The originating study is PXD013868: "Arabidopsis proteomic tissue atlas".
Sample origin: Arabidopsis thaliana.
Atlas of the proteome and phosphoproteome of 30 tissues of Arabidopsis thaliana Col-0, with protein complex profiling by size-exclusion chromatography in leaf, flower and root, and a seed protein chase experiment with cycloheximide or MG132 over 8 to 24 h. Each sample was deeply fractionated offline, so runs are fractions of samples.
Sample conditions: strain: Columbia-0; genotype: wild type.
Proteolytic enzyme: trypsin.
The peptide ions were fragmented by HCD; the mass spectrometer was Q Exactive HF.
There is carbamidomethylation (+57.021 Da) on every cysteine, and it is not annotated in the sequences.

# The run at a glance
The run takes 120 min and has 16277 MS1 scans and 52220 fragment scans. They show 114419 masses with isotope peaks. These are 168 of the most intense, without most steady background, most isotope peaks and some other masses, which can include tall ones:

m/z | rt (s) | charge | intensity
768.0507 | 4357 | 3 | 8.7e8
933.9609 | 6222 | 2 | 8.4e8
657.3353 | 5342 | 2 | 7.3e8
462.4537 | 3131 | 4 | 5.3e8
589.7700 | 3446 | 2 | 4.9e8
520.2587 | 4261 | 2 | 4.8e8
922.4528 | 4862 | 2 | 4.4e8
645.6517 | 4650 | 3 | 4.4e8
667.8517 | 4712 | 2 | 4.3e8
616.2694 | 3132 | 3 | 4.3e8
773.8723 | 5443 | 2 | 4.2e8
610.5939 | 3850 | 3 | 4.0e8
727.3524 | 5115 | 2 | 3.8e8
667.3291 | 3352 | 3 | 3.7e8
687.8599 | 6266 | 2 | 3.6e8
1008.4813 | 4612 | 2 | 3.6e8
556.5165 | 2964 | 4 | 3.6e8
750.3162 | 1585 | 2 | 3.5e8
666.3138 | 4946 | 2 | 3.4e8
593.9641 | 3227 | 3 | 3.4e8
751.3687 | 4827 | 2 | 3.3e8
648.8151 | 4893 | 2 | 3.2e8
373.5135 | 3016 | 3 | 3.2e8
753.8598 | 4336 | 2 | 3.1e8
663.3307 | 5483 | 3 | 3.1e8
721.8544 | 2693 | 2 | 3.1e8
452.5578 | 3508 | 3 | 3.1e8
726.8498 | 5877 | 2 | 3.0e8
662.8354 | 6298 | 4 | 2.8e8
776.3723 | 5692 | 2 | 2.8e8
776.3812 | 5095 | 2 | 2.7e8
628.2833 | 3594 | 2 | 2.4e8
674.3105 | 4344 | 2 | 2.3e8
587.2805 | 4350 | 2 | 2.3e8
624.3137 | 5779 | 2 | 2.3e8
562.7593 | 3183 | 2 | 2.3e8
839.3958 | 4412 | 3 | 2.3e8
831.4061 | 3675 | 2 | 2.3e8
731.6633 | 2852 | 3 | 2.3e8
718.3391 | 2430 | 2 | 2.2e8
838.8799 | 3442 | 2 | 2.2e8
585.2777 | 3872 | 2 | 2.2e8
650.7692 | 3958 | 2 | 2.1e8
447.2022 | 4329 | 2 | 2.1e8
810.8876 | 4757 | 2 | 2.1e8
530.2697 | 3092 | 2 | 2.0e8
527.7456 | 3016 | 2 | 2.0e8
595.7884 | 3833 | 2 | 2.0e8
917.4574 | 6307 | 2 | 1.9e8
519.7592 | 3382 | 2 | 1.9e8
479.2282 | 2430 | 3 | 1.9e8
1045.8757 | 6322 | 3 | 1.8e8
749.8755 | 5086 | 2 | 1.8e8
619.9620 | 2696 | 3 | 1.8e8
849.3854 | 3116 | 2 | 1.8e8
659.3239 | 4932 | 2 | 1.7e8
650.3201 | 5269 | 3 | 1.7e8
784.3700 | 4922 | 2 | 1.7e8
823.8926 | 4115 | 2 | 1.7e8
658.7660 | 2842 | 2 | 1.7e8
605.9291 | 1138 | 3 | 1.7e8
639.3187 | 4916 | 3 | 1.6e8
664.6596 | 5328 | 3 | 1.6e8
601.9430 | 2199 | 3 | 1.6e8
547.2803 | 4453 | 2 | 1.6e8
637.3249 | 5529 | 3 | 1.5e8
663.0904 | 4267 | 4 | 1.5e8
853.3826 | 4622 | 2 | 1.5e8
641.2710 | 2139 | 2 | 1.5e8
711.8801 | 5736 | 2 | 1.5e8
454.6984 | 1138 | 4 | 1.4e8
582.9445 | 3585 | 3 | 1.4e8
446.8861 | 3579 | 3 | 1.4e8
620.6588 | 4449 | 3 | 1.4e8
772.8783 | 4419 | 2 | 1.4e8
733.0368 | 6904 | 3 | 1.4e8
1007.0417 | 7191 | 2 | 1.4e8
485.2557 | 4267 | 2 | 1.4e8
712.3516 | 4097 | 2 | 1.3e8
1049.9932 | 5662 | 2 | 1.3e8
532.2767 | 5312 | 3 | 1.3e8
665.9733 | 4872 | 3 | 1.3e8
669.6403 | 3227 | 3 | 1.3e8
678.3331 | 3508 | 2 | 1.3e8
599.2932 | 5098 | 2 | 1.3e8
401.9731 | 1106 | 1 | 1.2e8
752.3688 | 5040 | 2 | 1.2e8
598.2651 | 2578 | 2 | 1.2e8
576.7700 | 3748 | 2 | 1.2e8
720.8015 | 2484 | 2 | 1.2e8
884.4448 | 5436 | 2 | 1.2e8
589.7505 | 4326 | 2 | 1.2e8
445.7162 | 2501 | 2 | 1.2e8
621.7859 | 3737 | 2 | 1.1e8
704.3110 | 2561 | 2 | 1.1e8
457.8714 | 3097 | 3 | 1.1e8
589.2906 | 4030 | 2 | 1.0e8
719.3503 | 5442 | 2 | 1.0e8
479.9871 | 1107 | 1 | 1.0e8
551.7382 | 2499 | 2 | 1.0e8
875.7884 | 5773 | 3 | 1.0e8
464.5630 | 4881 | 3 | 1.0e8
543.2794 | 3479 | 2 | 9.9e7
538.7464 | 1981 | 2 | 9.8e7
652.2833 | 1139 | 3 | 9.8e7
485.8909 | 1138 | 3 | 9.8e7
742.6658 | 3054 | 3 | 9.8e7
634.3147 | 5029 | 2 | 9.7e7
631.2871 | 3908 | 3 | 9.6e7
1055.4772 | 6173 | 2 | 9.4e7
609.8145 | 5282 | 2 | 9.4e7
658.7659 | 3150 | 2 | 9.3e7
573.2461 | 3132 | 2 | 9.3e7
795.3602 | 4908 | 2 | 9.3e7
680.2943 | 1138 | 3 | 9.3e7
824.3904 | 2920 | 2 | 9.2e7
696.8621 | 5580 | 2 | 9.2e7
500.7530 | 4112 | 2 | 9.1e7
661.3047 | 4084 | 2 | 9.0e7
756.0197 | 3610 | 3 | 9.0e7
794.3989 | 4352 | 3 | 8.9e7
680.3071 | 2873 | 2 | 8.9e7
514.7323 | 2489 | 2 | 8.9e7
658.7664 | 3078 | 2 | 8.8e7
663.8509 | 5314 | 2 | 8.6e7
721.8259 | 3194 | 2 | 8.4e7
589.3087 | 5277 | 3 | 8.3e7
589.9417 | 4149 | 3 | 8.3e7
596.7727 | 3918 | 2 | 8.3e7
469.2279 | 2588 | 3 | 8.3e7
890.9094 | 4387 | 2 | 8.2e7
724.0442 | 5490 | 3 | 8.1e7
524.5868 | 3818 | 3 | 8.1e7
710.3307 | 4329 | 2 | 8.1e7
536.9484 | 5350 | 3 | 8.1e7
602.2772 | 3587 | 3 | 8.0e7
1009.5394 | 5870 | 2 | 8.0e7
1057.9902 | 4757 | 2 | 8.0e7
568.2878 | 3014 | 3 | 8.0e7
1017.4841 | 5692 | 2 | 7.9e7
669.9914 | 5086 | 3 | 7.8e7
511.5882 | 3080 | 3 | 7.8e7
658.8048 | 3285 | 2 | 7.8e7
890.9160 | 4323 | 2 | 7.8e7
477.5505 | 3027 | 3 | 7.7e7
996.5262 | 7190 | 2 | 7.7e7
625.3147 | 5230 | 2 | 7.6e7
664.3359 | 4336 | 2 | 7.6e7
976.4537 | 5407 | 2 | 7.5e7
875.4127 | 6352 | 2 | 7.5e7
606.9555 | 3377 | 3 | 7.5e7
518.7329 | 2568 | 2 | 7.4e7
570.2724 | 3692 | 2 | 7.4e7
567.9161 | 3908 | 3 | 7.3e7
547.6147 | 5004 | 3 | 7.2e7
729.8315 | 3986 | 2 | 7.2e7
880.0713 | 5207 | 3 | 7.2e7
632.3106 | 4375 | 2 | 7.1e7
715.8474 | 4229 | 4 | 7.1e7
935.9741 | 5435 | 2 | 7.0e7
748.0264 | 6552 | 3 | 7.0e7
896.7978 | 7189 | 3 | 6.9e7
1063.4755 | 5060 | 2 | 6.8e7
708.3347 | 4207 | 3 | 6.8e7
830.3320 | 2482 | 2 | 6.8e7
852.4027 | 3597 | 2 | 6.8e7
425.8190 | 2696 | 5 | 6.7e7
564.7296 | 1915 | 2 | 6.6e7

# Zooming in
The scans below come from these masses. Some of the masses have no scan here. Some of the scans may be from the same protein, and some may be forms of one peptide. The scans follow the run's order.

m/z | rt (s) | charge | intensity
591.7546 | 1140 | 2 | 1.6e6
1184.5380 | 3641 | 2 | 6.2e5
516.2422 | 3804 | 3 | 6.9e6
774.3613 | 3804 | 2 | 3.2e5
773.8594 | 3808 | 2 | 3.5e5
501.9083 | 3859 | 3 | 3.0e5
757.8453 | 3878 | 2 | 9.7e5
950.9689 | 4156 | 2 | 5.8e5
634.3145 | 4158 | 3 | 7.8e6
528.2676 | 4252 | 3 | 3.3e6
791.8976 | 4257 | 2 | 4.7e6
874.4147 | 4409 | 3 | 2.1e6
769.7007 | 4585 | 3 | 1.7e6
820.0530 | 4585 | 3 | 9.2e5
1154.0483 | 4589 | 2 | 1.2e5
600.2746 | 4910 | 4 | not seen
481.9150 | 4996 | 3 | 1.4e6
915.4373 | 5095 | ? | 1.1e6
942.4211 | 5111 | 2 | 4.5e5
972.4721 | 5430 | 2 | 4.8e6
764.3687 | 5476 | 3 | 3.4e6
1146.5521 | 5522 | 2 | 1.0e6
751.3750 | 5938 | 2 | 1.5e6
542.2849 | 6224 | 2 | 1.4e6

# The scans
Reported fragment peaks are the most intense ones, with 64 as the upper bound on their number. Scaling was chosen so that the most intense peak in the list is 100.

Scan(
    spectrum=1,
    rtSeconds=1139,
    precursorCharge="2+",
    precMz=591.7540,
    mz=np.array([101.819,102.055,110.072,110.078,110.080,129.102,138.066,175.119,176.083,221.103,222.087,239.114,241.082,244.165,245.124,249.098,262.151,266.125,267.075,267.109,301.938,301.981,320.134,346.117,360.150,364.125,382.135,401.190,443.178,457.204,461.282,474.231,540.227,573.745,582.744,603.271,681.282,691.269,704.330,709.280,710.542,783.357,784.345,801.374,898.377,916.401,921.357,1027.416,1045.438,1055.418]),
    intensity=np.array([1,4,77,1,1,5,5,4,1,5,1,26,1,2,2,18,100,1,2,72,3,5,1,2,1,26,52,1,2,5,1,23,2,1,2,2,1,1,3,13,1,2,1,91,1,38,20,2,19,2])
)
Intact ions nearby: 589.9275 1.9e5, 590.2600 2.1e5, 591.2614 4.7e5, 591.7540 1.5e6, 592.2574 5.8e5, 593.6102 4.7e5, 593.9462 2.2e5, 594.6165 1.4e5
Best candidate: HEDPTEPDSR, probability 0.99
Protein: Brefeldin A-inhibited guanine nucleotide-exchange protein 5 (BIG5, F4IXW2)
Ions assigned: immonium E at 102.055; immonium H at 110.072; y1+ at 175.119; a2+ at 239.114; y2-NH3+ at 245.124; b2-H2O+ at 249.098; y2+ at 262.151; b2+ at 267.109; y3-NH3+ at 360.150; b3-H2O+ at 364.125; b3+ at 382.135; y7++ at 401.190; internal EDPT at 443.178; y4-NH3+ at 457.204; y4+ at 474.231; internal PTEPD at 540.227; prec-H2O++ at 582.744; y5+ at 603.271; a6+ at 681.282; b6-H2O+ at 691.269; b6+ at 709.280; y7-H2O+ at 783.357; y7-NH3+ at 784.345; y7+ at 801.374; y8+ at 916.401; b8+ at 921.357; y9+ at 1045.438

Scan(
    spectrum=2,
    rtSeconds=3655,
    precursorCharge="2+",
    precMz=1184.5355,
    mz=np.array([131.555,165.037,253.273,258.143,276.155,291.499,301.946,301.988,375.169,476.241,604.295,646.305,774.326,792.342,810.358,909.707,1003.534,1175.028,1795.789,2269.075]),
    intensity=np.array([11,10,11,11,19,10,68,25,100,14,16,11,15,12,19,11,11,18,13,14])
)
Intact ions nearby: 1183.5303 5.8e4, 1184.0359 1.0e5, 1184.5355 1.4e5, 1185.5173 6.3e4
Best candidate: TTSGLADDASNSEDRLEGAAEEK with an M+2 precursor, probability 0.60 / anything else, probability 0.40
Protein: Brefeldin A-inhibited guanine nucleotide-exchange protein 5 (BIG5, F4IXW2), if the peptide is right
Ions assigned: y2-H2O+ at 258.143; y2+ at 276.155; y4+ at 476.241; y6+ at 604.295; b7+ at 646.305; prec-NH3++ at 1175.028

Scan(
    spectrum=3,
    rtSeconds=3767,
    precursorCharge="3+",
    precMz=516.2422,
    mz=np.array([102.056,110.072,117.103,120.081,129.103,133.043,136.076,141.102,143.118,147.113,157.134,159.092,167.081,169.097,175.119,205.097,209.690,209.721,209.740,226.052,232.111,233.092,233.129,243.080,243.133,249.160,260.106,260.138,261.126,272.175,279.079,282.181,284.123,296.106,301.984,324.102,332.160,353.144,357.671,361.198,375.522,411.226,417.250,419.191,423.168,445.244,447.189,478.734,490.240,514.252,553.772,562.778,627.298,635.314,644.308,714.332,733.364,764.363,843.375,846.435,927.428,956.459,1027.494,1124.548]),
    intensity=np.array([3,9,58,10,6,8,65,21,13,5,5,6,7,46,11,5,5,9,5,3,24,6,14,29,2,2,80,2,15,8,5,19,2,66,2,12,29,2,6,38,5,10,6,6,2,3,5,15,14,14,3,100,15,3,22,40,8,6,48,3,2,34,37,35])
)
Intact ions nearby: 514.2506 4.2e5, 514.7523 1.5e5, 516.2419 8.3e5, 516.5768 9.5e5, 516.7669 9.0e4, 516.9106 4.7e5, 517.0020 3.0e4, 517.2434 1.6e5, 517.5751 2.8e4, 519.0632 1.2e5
Best candidate: VCYPAIESHEWR, probability 0.99
Protein: Probable alkaline/neutral invertase B (INVB, Q9SW48)
Ions assigned: immonium E at 102.056; immonium H at 110.072; immonium C(cam) at 133.043; immonium Y at 136.076; internal PA-CO at 141.102; immonium W at 159.092; internal PA at 169.097; y1+ at 175.119; a2+ at 232.111; internal YP-CO at 233.129; internal IE at 243.133; b2+ at 260.106; internal YP at 261.126; internal PAI at 282.181; internal CY-CO at 296.106; internal CY at 324.102; internal YPA at 332.160; y5++ at 357.671; y2+ at 361.198; y9+++ at 375.522; internal PAIE at 411.226; b3+ at 423.168; internal YPAI at 445.244; y7++ at 478.734; y3+ at 490.240; y8++ at 514.252; y9-H2O++ at 553.772; y9++ at 562.778; y4+ at 627.298; internal PAIESH at 635.314; y10++ at 644.308; y5+ at 714.332; y6+ at 843.375; y7+ at 956.459; y8+ at 1027.494; y9+ at 1124.548

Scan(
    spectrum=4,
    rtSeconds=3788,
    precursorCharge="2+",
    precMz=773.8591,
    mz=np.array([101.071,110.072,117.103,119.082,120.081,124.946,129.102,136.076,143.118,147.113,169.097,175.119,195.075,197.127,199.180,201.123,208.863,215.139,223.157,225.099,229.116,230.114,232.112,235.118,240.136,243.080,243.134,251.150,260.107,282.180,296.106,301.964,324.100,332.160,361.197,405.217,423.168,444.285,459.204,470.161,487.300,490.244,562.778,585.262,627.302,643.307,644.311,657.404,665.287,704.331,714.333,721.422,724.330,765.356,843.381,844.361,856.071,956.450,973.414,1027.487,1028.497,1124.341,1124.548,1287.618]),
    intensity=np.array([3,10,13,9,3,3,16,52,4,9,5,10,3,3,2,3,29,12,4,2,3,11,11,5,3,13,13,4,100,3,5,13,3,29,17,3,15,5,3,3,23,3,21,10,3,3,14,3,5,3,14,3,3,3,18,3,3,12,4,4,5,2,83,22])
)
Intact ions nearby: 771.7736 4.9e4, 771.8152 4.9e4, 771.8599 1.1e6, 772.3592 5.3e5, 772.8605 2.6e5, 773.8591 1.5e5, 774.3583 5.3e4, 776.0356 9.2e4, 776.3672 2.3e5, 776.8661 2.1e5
The same neutral mass as scan 3, at another charge and at about the same time. Recurring here: scan 3's y4+, y5+, y6+, y7+, y8+, y9+, y9++ and y10++.
Best candidate: VCYPAIESHEWR, probability 0.99
Protein: Probable alkaline/neutral invertase B (INVB, Q9SW48)
Ions assigned: immonium H at 110.072; immonium Y at 136.076; internal PA at 169.097; y1+ at 175.119; internal IE-CO at 215.139; internal SH at 225.099; a2+ at 232.112; internal IE at 243.134; b2+ at 260.107; internal PAI at 282.180; internal CY-CO at 296.106; internal CY at 324.100; internal YPA at 332.160; y2+ at 361.197; b3+ at 423.168; y3+ at 490.244; y9++ at 562.778; y4+ at 627.302; y10++ at 644.311; b6+ at 704.331; y5+ at 714.333; y11++ at 724.330; prec-NH3++ at 765.356; y6+ at 843.381; y7+ at 956.450; y8+ at 1027.487; y8+ M+1 at 1028.497; y9+ at 1124.548; y10+ at 1287.618

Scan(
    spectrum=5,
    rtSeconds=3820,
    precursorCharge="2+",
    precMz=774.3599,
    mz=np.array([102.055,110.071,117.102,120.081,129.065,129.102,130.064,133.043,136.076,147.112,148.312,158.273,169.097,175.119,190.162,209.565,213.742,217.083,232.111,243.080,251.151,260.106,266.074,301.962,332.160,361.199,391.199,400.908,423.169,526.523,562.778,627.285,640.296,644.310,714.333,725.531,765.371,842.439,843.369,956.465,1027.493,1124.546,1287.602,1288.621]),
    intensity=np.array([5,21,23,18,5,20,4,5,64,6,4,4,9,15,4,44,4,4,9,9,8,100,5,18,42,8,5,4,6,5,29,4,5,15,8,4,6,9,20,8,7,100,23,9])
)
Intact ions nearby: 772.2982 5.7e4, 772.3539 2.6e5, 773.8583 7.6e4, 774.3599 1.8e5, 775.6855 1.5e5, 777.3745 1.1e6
Best candidate: VCYPAIESHEWR with an M+1 precursor, probability 0.99
Protein: Probable alkaline/neutral invertase B (INVB, Q9SW48)
Ions assigned: immonium E at 102.055; immonium H at 110.071; immonium C(cam) at 133.043; immonium Y at 136.076; internal PA at 169.097; y1+ at 175.119; internal ES at 217.083; a2+ at 232.111; b2+ at 260.106; internal YPA at 332.160; y2+ at 361.199; b3+ at 423.169; y9++ at 562.778; y10++ at 644.310; y5+ at 714.333; y6+ at 843.369; y7+ at 956.465; y8+ at 1027.493; y9+ at 1124.546; y10+ at 1287.602

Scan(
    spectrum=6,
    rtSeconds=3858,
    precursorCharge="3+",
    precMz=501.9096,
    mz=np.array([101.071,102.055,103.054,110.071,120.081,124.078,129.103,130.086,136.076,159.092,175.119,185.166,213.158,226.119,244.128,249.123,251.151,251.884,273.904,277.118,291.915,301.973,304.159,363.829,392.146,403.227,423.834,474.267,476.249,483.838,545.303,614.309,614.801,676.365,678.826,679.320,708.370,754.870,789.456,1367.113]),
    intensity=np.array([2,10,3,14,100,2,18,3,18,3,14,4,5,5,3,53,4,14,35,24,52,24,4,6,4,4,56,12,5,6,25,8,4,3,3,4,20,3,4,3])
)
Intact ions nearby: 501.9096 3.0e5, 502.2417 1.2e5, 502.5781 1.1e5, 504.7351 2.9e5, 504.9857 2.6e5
Best candidate: FEFEDKYAAVER, probability 0.99
Protein: Uncharacterized protein (C24_LOCUS22846, A0A5S9Y736)
Ions assigned: immonium E at 102.055; immonium F at 120.081; immonium Y at 136.076; y1+ at 175.119; internal DK at 244.128; a2+ at 249.123; b2+ at 277.118; y2+ at 304.159; internal FED at 392.146; y3+ at 403.227; y4+ at 474.267; y8++ at 476.249; y5+ at 545.303; y10++ at 614.309; y11++ at 678.826; y6+ at 708.370

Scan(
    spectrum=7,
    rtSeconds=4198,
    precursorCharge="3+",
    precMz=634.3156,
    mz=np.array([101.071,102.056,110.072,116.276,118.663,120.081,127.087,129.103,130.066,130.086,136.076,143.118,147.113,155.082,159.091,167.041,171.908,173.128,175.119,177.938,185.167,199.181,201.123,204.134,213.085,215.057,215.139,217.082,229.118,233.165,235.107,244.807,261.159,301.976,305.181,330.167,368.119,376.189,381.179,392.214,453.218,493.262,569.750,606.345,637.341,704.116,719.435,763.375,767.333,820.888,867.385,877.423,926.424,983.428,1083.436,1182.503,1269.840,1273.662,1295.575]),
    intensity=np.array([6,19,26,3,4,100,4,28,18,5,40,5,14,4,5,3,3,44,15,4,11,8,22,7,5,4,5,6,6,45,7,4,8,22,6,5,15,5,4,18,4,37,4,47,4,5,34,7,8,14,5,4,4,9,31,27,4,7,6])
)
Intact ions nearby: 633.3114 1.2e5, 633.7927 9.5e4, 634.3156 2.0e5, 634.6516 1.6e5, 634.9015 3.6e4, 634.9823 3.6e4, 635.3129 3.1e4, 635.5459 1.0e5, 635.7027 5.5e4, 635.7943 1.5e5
Best candidate: FLDDHPGGDEVILTSTGK, probability 0.99
Protein: Cytochrome B5 isoform D (CYTB5-D, Q9ZWT2)
Ions assigned: immonium E at 102.056; immonium H at 110.072; immonium F at 120.081; internal PG-CO at 127.087; y1-H2O+ at 129.103; y1-NH3+ at 130.086; y1+ at 147.113; internal PG at 155.082; internal LD-CO at 201.123; y2+ at 204.134; internal LT at 215.139; internal LD at 229.118; a2+ at 233.165; b2+ at 261.159; y3+ at 305.181; internal DDH at 368.119; b3+ at 376.189; y4+ at 392.214; y5+ at 493.262; y6+ at 606.345; y13++ at 637.341; y7+ at 719.435; y15++ at 763.375; y16++ at 820.888; y17++ at 877.423; b10+ at 1083.436; b11+ at 1182.503; y13+ at 1273.662; b12+ at 1295.575

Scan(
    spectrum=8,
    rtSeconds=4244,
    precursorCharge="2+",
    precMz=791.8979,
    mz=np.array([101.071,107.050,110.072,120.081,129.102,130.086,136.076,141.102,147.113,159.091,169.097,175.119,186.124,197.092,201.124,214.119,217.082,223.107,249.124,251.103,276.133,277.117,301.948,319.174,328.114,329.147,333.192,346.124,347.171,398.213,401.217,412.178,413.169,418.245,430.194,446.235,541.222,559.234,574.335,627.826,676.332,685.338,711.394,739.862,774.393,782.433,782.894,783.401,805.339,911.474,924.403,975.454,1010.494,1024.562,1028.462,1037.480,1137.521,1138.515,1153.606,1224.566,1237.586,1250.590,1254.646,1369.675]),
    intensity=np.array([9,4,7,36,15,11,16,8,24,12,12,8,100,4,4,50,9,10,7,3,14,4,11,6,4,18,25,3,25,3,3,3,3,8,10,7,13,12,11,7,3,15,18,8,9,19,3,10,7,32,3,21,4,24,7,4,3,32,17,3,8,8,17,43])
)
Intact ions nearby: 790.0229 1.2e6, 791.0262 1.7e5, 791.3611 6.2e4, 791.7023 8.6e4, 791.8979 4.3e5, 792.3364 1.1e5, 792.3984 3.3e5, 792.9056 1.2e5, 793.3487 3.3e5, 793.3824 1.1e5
Best candidate: NVDTEIEAHQLWK, probability 0.99
Protein: GPI transamidase component Gpi16 subunit family protein (At3g07140, A0A384K908)
Ions assigned: immonium Q at 101.071; immonium H at 110.072; y1-H2O+ at 129.102; y1-NH3+ at 130.086; y1+ at 147.113; immonium W at 159.091; a2+ at 186.124; b2-NH3+ at 197.092; b2+ at 214.119; internal DT at 217.082; internal DTE-H2O at 328.114; b3+ at 329.147; y2+ at 333.192; internal DTE at 346.124; b4-H2O+ at 412.178; b4-NH3+ at 413.169; b4+ at 430.194; b5-H2O+ at 541.222; b5+ at 559.234; y4+ at 574.335; y10++ at 627.826; y11-H2O++ at 676.332; y11++ at 685.338; y5+ at 711.394; y6+ at 782.433; prec-H2O++ at 782.894; y7+ at 911.474; y8+ at 1024.562; b10+ at 1137.521; y9+ at 1153.606; b11+ at 1250.590; y10+ at 1254.646; y11+ at 1369.675
Another precursor seems to contribute: AGFAVYGIDYEGHGK/2 at m/z 792.38, with b3+ at 276.133; b4+ at 347.171; y4+ at 398.213; y9+ at 975.454; y10+ at 1138.515; y11+ at 1237.586

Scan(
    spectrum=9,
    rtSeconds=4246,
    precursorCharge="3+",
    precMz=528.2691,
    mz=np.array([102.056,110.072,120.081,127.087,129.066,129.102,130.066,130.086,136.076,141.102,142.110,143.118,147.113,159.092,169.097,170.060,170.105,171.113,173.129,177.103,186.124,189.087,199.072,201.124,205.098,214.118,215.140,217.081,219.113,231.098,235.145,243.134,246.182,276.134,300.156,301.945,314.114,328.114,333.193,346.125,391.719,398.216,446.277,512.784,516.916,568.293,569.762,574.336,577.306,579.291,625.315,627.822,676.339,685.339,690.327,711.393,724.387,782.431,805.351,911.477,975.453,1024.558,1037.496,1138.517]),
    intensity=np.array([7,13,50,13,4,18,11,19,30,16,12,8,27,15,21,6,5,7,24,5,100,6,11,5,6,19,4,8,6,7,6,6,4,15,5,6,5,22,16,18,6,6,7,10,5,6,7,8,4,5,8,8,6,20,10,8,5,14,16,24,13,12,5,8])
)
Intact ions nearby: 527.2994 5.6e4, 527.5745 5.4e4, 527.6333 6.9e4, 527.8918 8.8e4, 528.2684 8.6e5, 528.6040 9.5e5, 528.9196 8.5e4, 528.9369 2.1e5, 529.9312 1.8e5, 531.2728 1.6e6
The same neutral mass as scan 8, in a different charge state and at about the same time. Recurring here: scan 8's y2+, y4+, y5+, y6+, y7+, y8+, y10++ and y11++.
Best candidate: NVDTEIEAHQLWK, probability 0.99
Protein: GPI transamidase component Gpi16 subunit family protein (At3g07140, A0A384K908)
Ions assigned: immonium E at 102.056; immonium H at 110.072; y1-H2O+ at 129.102; y1-NH3+ at 130.086; y1+ at 147.113; immonium W at 159.092; a2+ at 186.124; internal DT-CO at 189.087; internal DT-H2O at 199.072; b2+ at 214.118; internal EI-CO at 215.140; internal DT at 217.081; internal TE at 231.098; internal EI at 243.134; internal DTE-H2O at 328.114; y2+ at 333.193; internal DTE at 346.125; y6++ at 391.719; y3+ at 446.277; y8++ at 512.784; y9-H2O++ at 568.293; y4+ at 574.336; y9++ at 577.306; y10++ at 627.822; y11-H2O++ at 676.339; y11++ at 685.339; y5+ at 711.393; y6+ at 782.431; y7+ at 911.477; y8+ at 1024.558
Another precursor seems to contribute: AGFAVYGIDYEGHGK/3 at m/z 528.59, with b2+ at 129.066; b3+ at 276.134; y4+ at 398.216; y7+ at 805.351; y9+ at 975.453; y10+ at 1138.517

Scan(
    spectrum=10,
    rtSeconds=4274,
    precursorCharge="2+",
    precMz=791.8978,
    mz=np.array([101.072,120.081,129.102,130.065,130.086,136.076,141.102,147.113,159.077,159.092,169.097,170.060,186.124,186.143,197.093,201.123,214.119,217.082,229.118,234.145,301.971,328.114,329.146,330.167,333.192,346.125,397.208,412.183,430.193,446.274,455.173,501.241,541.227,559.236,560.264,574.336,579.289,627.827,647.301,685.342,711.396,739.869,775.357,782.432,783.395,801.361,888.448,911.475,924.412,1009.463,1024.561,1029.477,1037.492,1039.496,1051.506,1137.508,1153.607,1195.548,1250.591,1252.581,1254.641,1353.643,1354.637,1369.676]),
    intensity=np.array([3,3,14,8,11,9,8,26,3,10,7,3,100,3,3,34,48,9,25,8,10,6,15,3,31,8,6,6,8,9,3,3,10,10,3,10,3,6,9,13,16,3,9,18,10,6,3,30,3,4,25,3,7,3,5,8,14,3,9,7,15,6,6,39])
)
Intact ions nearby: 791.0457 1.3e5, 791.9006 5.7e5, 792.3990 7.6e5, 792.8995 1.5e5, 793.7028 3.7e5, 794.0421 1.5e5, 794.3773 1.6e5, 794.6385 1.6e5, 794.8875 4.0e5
The same precursor as scan 8. The peaks in common include that scan's y6+, y7+, y8+, y9+, y10+, y10++, y11+ and y11++.
Best candidate: NVDTEIEAHQLWK, probability 0.99
Protein: GPI transamidase component Gpi16 subunit family protein (At3g07140, A0A384K908)
Ions assigned: immonium Q at 101.072; y1-H2O+ at 129.102; y1-NH3+ at 130.086; y1+ at 147.113; immonium W at 159.092; a2+ at 186.124; b2-NH3+ at 197.093; b2+ at 214.119; internal DT at 217.082; internal DTE-H2O at 328.114; b3+ at 329.146; y2+ at 333.192; internal DTE at 346.125; b4-H2O+ at 412.183; b4+ at 430.193; y3+ at 446.274; b5-H2O+ at 541.227; b5+ at 559.236; b10-H2O++ at 560.264; y4+ at 574.336; y10++ at 627.827; y11++ at 685.342; y5+ at 711.396; y6+ at 782.432; b7+ at 801.361; y7+ at 911.475; b9+ at 1009.463; y8+ at 1024.561; b10+ at 1137.508; y9+ at 1153.607; b11+ at 1250.591; y10+ at 1254.641; y11+ at 1369.676

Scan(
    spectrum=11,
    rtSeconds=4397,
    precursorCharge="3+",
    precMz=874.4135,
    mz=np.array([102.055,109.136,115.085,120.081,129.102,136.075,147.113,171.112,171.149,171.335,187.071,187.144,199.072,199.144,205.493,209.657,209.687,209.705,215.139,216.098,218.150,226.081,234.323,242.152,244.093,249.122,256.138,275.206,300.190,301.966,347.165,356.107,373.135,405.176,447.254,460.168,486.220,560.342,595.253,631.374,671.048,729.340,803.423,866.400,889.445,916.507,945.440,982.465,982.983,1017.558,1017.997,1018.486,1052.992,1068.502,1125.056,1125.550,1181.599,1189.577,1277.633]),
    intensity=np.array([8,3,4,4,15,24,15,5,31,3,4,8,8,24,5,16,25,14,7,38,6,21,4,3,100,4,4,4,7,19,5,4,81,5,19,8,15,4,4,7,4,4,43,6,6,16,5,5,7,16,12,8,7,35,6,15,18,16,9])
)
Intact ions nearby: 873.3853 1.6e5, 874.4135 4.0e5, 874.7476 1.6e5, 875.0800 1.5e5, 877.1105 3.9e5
Best candidate: NEEITAADENEKEMTLGDALTQAK, probability 0.99
Protein: Brefeldin A-inhibited guanine nucleotide-exchange protein 5 (BIG5, F4IXW2)
Ions assigned: immonium E at 102.055; y1-H2O+ at 129.102; y1+ at 147.113; internal LG at 171.112; internal AD at 187.071; internal IT-CO at 187.144; internal IT at 215.139; a2+ at 216.098; y2+ at 218.150; b2-H2O+ at 226.081; b2+ at 244.093; b3-NH3+ at 356.107; b3+ at 373.135; y4+ at 447.254; b4+ at 486.220; y5+ at 560.342; y6+ at 631.374; b7+ at 729.340; y8+ at 803.423; y16++ at 889.445; y9+ at 916.507; y18++ at 982.465; y10+ at 1017.558; y19++ at 1017.997; y20++ at 1068.502; y21++ at 1125.056; y21++ M+1 at 1125.550; y22++ at 1189.577; y12+ at 1277.633

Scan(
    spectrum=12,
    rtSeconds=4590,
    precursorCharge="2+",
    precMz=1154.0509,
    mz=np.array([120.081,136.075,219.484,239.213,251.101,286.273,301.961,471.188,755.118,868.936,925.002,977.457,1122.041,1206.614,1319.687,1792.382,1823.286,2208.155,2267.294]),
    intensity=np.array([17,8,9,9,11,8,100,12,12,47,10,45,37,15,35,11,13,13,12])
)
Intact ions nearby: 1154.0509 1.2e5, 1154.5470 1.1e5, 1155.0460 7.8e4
Best candidate: SYYGVDM[Oxidation]GVLTKPFAEEQEK, probability 0.90
Protein: Protein arginine N-methyltransferase PRMT10 (PRMT10, Q9MAT5)
Ions assigned: immonium F at 120.081; immonium Y at 136.075; b2+ at 251.101; b4+ at 471.188; y8+ at 977.457; y10+ at 1206.614; y11+ at 1319.687

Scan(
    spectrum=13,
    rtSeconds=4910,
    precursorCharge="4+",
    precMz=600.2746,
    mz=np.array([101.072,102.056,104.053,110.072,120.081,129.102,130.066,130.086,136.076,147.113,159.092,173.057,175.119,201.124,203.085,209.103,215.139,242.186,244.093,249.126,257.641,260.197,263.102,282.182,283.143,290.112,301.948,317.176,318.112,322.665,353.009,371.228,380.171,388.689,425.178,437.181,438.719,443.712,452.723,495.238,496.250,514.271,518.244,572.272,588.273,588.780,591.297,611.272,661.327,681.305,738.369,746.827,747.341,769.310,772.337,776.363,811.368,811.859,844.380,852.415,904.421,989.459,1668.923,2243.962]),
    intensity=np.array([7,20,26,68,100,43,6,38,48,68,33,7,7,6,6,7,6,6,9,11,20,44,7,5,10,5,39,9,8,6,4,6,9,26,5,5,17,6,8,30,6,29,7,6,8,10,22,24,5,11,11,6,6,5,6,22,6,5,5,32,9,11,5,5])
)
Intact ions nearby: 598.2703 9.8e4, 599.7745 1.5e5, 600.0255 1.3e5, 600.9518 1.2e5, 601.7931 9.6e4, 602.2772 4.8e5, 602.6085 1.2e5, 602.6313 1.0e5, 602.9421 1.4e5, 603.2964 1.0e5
Best candidate: KRNDFDGAMADWHNFSDEIK with an M+2 precursor, probability 0.99
Protein: Protein arginine N-methyltransferase PRMT10 (PRMT10, Q9MAT5)
Ions assigned: immonium E at 102.056; immonium M at 104.053; immonium H at 110.072; immonium F at 120.081; y1-H2O+ at 129.102; y1-NH3+ at 130.086; y1+ at 147.113; immonium W at 159.092; internal DG at 173.057; internal AM at 203.085; y2-H2O+ at 242.186; internal DGA at 244.093; b4-NH3++ at 249.126; b4++ at 257.641; y2+ at 260.197; internal DF at 263.102; internal MAD at 318.112; b5-NH3++ at 322.665; y3-H2O+ at 371.228; b6-NH3++ at 380.171; b6++ at 388.689; b8-H2O++ at 443.712; b8++ at 452.723; y8++ at 495.238; b4+ at 514.271; b9++ at 518.244; y9++ at 588.273; y9++ M+1 at 588.780; y5+ at 591.297; b11++ at 611.272; y11++ at 681.305; y6+ at 738.369; y12++ at 746.827; b6+ at 776.363; y7+ at 852.415; b8+ at 904.421; y8+ at 989.459

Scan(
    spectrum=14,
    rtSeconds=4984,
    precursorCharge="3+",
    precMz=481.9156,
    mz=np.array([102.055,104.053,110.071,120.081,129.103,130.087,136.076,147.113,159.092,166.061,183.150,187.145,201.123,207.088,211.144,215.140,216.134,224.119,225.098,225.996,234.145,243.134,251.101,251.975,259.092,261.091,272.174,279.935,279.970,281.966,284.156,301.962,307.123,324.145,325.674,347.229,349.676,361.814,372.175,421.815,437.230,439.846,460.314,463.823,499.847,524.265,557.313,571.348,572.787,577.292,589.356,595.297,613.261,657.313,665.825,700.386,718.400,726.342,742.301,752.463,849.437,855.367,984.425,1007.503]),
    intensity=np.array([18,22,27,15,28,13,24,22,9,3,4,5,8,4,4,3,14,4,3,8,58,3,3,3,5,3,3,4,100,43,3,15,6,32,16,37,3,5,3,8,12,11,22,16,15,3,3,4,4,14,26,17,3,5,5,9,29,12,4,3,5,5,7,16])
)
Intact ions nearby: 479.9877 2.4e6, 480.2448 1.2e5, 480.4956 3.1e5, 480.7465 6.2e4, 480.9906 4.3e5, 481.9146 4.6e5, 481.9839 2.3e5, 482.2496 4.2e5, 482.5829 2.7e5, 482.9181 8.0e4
Best candidate: IWHSAMEELLSK, probability 0.99
Protein: Pectin acetylesterase 3 (PAE3, O80731)
Ions assigned: immonium E at 102.055; immonium M at 104.053; immonium H at 110.071; y1-H2O+ at 129.103; y1-NH3+ at 130.087; y1+ at 147.113; immonium W at 159.092; internal LS at 201.123; internal HS-H2O at 207.088; internal EL-CO at 215.140; y2-H2O+ at 216.134; internal HS at 225.098; y2+ at 234.145; internal EL at 243.134; internal EE at 259.092; internal ME at 261.091; a2+ at 272.174; internal WH at 324.145; y3+ at 347.229; internal EEL at 372.175; b3+ at 437.230; y4+ at 460.314; b4+ at 524.265; y5-H2O+ at 571.348; y10++ at 572.787; b5-H2O+ at 577.292; y5+ at 589.356; b5+ at 595.297; y11-NH3++ at 657.313; y11++ at 665.825; y6-H2O+ at 700.386; y6+ at 718.400; b6+ at 726.342; y7+ at 849.437; b8+ at 984.425; y9+ at 1007.503

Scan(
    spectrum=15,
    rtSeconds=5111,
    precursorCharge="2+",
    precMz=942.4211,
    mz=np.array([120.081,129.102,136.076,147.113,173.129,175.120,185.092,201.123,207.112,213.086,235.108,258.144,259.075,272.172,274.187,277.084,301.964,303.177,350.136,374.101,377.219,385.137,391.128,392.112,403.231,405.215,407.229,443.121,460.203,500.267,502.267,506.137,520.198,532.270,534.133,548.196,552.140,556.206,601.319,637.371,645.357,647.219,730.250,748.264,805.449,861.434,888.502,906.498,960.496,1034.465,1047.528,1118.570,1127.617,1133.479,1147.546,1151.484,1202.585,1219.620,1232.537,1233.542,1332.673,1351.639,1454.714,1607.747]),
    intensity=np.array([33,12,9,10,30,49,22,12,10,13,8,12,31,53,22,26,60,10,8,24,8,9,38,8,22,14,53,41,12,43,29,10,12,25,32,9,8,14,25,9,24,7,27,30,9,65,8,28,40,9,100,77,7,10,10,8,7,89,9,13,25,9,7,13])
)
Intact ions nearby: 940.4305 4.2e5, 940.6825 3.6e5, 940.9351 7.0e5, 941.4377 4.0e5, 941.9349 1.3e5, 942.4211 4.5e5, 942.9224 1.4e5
Best candidate: EM[Oxidation]DCLTASVSEIEEVR, probability 0.99
Protein: Protein arginine N-methyltransferase PRMT10 (PRMT10, Q9MAT5)
Ions assigned: y1+ at 175.120; b2-CH4SO+ at 213.086; internal ASV at 258.144; b2-H2O+ at 259.075; y2+ at 274.187; b2+ at 277.084; b3-H2O+ at 374.101; b3+ at 392.112; y3+ at 403.231; y4+ at 532.270; b4-H2O+ at 534.133; b4+ at 552.140; y5+ at 645.357; b5-H2O+ at 647.219; b6-H2O+ at 748.264; y7+ at 861.434; y8+ at 960.496; y9+ at 1047.528; y10+ at 1118.570; y11-NH3+ at 1202.585; y11+ at 1219.620; y14+ at 1607.747

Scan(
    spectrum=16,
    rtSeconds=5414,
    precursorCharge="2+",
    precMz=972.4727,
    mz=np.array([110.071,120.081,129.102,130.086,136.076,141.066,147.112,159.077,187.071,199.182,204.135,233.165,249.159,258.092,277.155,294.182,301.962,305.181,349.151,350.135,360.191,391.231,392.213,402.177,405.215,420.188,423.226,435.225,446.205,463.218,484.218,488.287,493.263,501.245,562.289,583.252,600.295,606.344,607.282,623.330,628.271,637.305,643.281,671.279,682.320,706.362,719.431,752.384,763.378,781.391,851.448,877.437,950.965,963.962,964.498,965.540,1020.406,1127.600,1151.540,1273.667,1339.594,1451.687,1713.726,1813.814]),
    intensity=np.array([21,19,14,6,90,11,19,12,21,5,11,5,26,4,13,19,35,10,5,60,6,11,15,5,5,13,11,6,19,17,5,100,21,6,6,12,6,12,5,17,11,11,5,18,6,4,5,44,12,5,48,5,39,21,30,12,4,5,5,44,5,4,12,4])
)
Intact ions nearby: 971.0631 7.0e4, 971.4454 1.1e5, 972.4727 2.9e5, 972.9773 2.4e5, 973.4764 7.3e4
Compared with scan 7, this peptide measures about 43.01 Da heavier. Recurring here: scan 7's y3+, y4+, y5+, y6+, y7+, y13+, y15++ and y17++.
Best candidate: [Carbamyl]-FLDDHPGGDEVILTSTGK, probability 0.85 / anything else, probability 0.15
Protein: Cytochrome B5 isoform D (CYTB5-D, Q9ZWT2)
Ions assigned: immonium H at 110.071; immonium F at 120.081; y1-H2O+ at 129.102; y1-NH3+ at 130.086; y1+ at 147.112; y2+ at 204.135; y3+ at 305.181; y4+ at 392.213; y5+ at 493.263; y6+ at 606.344; a5+ at 643.281; b5+ at 671.279; y7+ at 719.431; y15++ at 763.378; y17++ at 877.437; prec-NH3++ at 963.962; y13+ at 1273.667; b13+ at 1451.687

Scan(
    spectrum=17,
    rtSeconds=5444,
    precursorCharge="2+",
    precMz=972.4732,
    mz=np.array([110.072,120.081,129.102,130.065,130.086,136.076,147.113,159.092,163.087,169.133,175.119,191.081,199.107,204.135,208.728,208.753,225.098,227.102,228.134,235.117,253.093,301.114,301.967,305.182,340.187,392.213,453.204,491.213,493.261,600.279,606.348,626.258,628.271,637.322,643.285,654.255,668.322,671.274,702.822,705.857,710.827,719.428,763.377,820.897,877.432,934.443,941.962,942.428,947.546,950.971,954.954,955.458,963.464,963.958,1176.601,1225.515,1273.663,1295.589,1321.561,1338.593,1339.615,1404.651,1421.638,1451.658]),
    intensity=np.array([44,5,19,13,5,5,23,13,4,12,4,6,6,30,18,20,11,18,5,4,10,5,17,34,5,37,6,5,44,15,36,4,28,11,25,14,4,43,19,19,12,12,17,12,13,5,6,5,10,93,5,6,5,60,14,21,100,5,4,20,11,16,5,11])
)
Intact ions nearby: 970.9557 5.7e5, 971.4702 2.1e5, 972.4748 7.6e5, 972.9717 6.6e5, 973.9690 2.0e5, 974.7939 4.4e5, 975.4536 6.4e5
Same precursor as scan 16. Shared peaks include that scan's y3+, y4+, y5+, y6+, y7+, y13+, y15++ and y17++.
Best candidate: [Carbamyl]-FLDDHPGGDEVILTSTGK, probability 0.85 / anything else, probability 0.15
Protein: Cytochrome B5 isoform D (CYTB5-D, Q9ZWT2)
Ions assigned: immonium H at 110.072; immonium F at 120.081; y1-H2O+ at 129.102; y1-NH3+ at 130.086; y1+ at 147.113; a1+ at 163.087; b1+ at 191.081; y2+ at 204.135; internal DH-CO at 225.098; internal HP at 235.117; internal DH at 253.093; y3+ at 305.182; y4+ at 392.213; y5+ at 493.261; y6+ at 606.348; a5+ at 643.285; b5+ at 671.274; y14++ at 705.857; y7+ at 719.428; y15++ at 763.377; y16++ at 820.897; y17++ at 877.432; y9+ at 947.546; prec-H2O++ at 963.464; prec-NH3++ at 963.958; y12+ at 1176.601; b11+ at 1225.515; y13+ at 1273.663; b12+ at 1338.593; b13+ at 1451.658

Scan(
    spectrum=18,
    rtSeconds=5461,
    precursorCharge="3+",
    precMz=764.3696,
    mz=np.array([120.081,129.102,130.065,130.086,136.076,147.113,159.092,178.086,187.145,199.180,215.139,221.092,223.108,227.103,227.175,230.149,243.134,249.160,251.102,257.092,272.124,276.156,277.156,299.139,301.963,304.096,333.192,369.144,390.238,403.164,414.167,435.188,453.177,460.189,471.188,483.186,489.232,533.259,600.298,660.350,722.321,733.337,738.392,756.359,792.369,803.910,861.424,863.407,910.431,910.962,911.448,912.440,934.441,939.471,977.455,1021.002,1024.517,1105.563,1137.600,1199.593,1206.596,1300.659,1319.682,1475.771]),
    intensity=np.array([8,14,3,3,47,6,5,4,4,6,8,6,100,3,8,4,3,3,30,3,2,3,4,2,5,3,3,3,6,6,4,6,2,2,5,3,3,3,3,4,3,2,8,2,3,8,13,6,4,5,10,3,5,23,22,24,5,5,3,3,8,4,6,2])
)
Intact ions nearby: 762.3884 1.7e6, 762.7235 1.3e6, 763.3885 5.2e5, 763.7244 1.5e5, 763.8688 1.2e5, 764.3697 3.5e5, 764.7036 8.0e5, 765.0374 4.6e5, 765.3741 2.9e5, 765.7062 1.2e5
Compared with scan 12, the neutral mass is about 16.00 Da lighter. Recurring here: scan 12's b2+, b4+, y8+, y10+ and y11+.
Best candidate: SYYGVDMGVLTKPFAEEQEK, probability 0.99
Protein: Protein arginine N-methyltransferase PRMT10 (PRMT10, Q9MAT5)
Ions assigned: immonium F at 120.081; y1-H2O+ at 129.102; y1-NH3+ at 130.086; immonium Y at 136.076; y1+ at 147.113; internal LT-CO at 187.145; internal LT at 215.139; internal YG at 221.092; a2+ at 223.108; internal TK at 230.149; b2+ at 251.102; internal GVD at 272.124; y2+ at 276.156; internal DMG at 304.096; internal GVDM at 403.164; b3+ at 414.167; internal YGVD at 435.188; b4-H2O+ at 453.177; b4+ at 471.188; y8++ at 489.232; y4+ at 533.259; y11++ at 660.350; y6+ at 733.337; y13++ at 738.392; y14++ at 803.910; y15++ at 861.424; y16++ at 910.962; y17++ at 939.471; y8+ at 977.455; y18++ at 1021.002; y9+ at 1105.563; y10+ at 1206.596; y11+ at 1319.682; y13+ at 1475.771

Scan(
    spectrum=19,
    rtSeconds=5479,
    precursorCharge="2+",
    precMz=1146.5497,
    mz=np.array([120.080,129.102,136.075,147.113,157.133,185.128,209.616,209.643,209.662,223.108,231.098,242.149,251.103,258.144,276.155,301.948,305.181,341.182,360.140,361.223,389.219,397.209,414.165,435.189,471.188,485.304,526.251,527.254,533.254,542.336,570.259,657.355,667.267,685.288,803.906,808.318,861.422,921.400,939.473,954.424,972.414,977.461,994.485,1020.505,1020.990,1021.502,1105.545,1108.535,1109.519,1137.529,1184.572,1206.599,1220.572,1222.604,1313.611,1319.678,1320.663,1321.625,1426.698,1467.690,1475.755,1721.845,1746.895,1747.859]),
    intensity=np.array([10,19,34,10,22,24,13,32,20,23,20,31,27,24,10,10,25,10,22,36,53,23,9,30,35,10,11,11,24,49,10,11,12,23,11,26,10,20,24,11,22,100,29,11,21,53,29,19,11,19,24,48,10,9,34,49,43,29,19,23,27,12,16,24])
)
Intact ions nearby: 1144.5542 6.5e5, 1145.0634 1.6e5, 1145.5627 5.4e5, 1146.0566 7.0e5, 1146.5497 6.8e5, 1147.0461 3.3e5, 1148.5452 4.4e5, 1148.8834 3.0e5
Best candidate: SYYGVDMGVLTKPFAEEQEK with an M+1 precursor, probability 0.99
Protein: Protein arginine N-methyltransferase PRMT10 (PRMT10, Q9MAT5)
Ions assigned: immonium F at 120.080; y1-H2O+ at 129.102; immonium Y at 136.075; y1+ at 147.113; a2+ at 223.108; b2+ at 251.103; y2-H2O+ at 258.144; y2+ at 276.155; b3+ at 414.165; internal YGVD at 435.189; b4+ at 471.188; y4+ at 533.254; b5+ at 570.259; b6-H2O+ at 667.267; b6+ at 685.288; y14++ at 803.906; y15++ at 861.422; y17++ at 939.473; b9+ at 972.414; y8+ at 977.461; y18++ at 1020.990; y9+ at 1105.545; prec-NH3++ at 1137.529; y10+ at 1206.599; y11+ at 1319.678; y13+ at 1475.755; y15+ at 1721.845

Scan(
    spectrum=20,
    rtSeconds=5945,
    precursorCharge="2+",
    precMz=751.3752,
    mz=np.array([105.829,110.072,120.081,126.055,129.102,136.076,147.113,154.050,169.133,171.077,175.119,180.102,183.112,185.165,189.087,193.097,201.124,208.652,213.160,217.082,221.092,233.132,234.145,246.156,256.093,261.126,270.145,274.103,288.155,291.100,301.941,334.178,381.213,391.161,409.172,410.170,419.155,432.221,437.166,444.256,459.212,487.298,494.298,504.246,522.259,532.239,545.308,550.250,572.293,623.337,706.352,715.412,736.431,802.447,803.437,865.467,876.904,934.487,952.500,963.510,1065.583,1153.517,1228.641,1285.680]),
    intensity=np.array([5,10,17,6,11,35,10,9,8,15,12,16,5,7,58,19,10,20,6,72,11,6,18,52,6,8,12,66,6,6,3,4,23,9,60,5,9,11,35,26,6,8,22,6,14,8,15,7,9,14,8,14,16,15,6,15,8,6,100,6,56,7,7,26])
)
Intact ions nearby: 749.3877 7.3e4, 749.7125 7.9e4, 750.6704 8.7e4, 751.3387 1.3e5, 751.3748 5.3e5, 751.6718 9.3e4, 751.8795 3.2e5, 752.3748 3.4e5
Best candidate: SEGYISELELFSK, probability 0.99
Protein: Probable LRR receptor-like serine/threonine-protein kinase At2g16250 (At2g16250, C0LGK4)
Ions assigned: immonium F at 120.081; y1-H2O+ at 129.102; immonium Y at 136.076; y1+ at 147.113; internal IS-H2O at 183.112; a2+ at 189.087; internal GY-CO at 193.097; internal IS at 201.124; b2+ at 217.082; internal GY at 221.092; y2+ at 234.145; b3-H2O+ at 256.093; b3+ at 274.103; internal GYI at 334.178; y3+ at 381.213; a4+ at 409.172; b4-H2O+ at 419.155; b4+ at 437.166; internal SELE at 459.212; y4+ at 494.298; a5+ at 522.259; b5-H2O+ at 532.239; b5+ at 550.250; y5+ at 623.337; y6+ at 736.431; y7+ at 865.467; y8-H2O+ at 934.487; y8+ at 952.500; y9+ at 1065.583; y10+ at 1228.641; y11+ at 1285.680

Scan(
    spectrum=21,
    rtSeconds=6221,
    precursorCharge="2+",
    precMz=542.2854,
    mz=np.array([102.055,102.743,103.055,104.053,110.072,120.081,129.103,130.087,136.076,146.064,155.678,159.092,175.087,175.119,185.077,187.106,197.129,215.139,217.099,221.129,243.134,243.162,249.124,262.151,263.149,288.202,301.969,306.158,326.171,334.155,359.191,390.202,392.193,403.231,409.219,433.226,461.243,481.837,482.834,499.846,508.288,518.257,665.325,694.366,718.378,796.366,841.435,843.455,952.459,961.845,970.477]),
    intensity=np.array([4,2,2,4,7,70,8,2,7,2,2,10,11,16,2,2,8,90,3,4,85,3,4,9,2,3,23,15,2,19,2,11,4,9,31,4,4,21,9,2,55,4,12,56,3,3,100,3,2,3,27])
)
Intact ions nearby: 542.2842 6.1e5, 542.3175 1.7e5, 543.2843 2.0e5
Best candidate: IEFWVFSR, probability 0.99
Protein: Dilute domain-containing protein (C24_LOCUS10573, A0A5S9X6U6)
Ions assigned: immonium E at 102.055; immonium F at 120.081; immonium W at 159.092; y1+ at 175.119; a2+ at 215.139; b2+ at 243.134; y2+ at 262.151; internal FW-CO at 306.158; internal FW at 334.155; b3+ at 390.202; y3-NH3+ at 392.193; y3+ at 409.219; internal FWV at 433.226; y4+ at 508.288; y5+ at 694.366; y6+ at 841.435; y7-H2O+ at 952.459; y7+ at 970.477

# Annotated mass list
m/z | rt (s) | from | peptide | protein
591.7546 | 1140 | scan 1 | HEDPTEPDSR | BIG5
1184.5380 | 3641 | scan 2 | TTSGLADDASNSEDRLEGAAEEK with an M+2 precursor (uncertain) | BIG5, if the peptide is right
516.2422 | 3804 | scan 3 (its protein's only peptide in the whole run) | VCYPAIESHEWR | INVB (rests on one peptide)
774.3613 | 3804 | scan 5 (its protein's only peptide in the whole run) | VCYPAIESHEWR with an M+1 precursor | INVB (rests on one peptide)
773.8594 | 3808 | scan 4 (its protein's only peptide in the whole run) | VCYPAIESHEWR | INVB (rests on one peptide)
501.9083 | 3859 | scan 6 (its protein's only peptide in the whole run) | FEFEDKYAAVER | Uncharacterized protein (A0A5S9Y736) (rests on one peptide)
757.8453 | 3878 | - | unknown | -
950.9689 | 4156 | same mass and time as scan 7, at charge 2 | FLDDHPGGDEVILTSTGK | CYTB5-D
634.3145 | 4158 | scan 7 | FLDDHPGGDEVILTSTGK | CYTB5-D
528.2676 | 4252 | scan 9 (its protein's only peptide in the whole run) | NVDTEIEAHQLWK | GPI transamidase component Gpi16 subunit family protein (A0A384K908) (rests on one peptide)
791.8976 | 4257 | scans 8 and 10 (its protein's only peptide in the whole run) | NVDTEIEAHQLWK | GPI transamidase component Gpi16 subunit family protein (A0A384K908) (rests on one peptide)
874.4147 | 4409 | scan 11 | NEEITAADENEKEMTLGDALTQAK | BIG5
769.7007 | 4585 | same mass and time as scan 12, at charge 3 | SYYGVDM[Oxidation]GVLTKPFAEEQEK | PRMT10
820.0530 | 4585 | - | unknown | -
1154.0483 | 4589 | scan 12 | SYYGVDM[Oxidation]GVLTKPFAEEQEK | PRMT10
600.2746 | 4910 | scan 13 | KRNDFDGAMADWHNFSDEIK with an M+2 precursor | PRMT10
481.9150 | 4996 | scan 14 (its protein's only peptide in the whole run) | IWHSAMEELLSK | PAE3 (rests on one peptide)
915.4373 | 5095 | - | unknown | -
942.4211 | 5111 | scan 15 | EM[Oxidation]DCLTASVSEIEEVR | PRMT10
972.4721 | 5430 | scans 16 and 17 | [Carbamyl]-FLDDHPGGDEVILTSTGK | CYTB5-D
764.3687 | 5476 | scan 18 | SYYGVDMGVLTKPFAEEQEK | PRMT10
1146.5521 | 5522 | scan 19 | SYYGVDMGVLTKPFAEEQEK with an M+1 precursor | PRMT10
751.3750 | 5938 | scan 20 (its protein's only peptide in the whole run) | SEGYISELELFSK | At2g16250 (rests on one peptide)
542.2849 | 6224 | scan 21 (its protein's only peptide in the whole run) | IEFWVFSR | Dilute domain-containing protein (A0A5S9X6U6) (rests on one peptide)

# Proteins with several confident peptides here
- Scans 1 and 11: 2 peptides of Brefeldin A-inhibited guanine nucleotide-exchange protein 5 (BIG5, F4IXW2). These scans cover residues 261-284 and 1518-1527 of its 1739 residues. Scan 2 may belong here too.
- Scans 12, 13, 15, 18 and 19: 3 peptides of Protein arginine N-methyltransferase PRMT10 (PRMT10, Q9MAT5). These scans cover residues 192-231 and 256-271 of its 383 residues.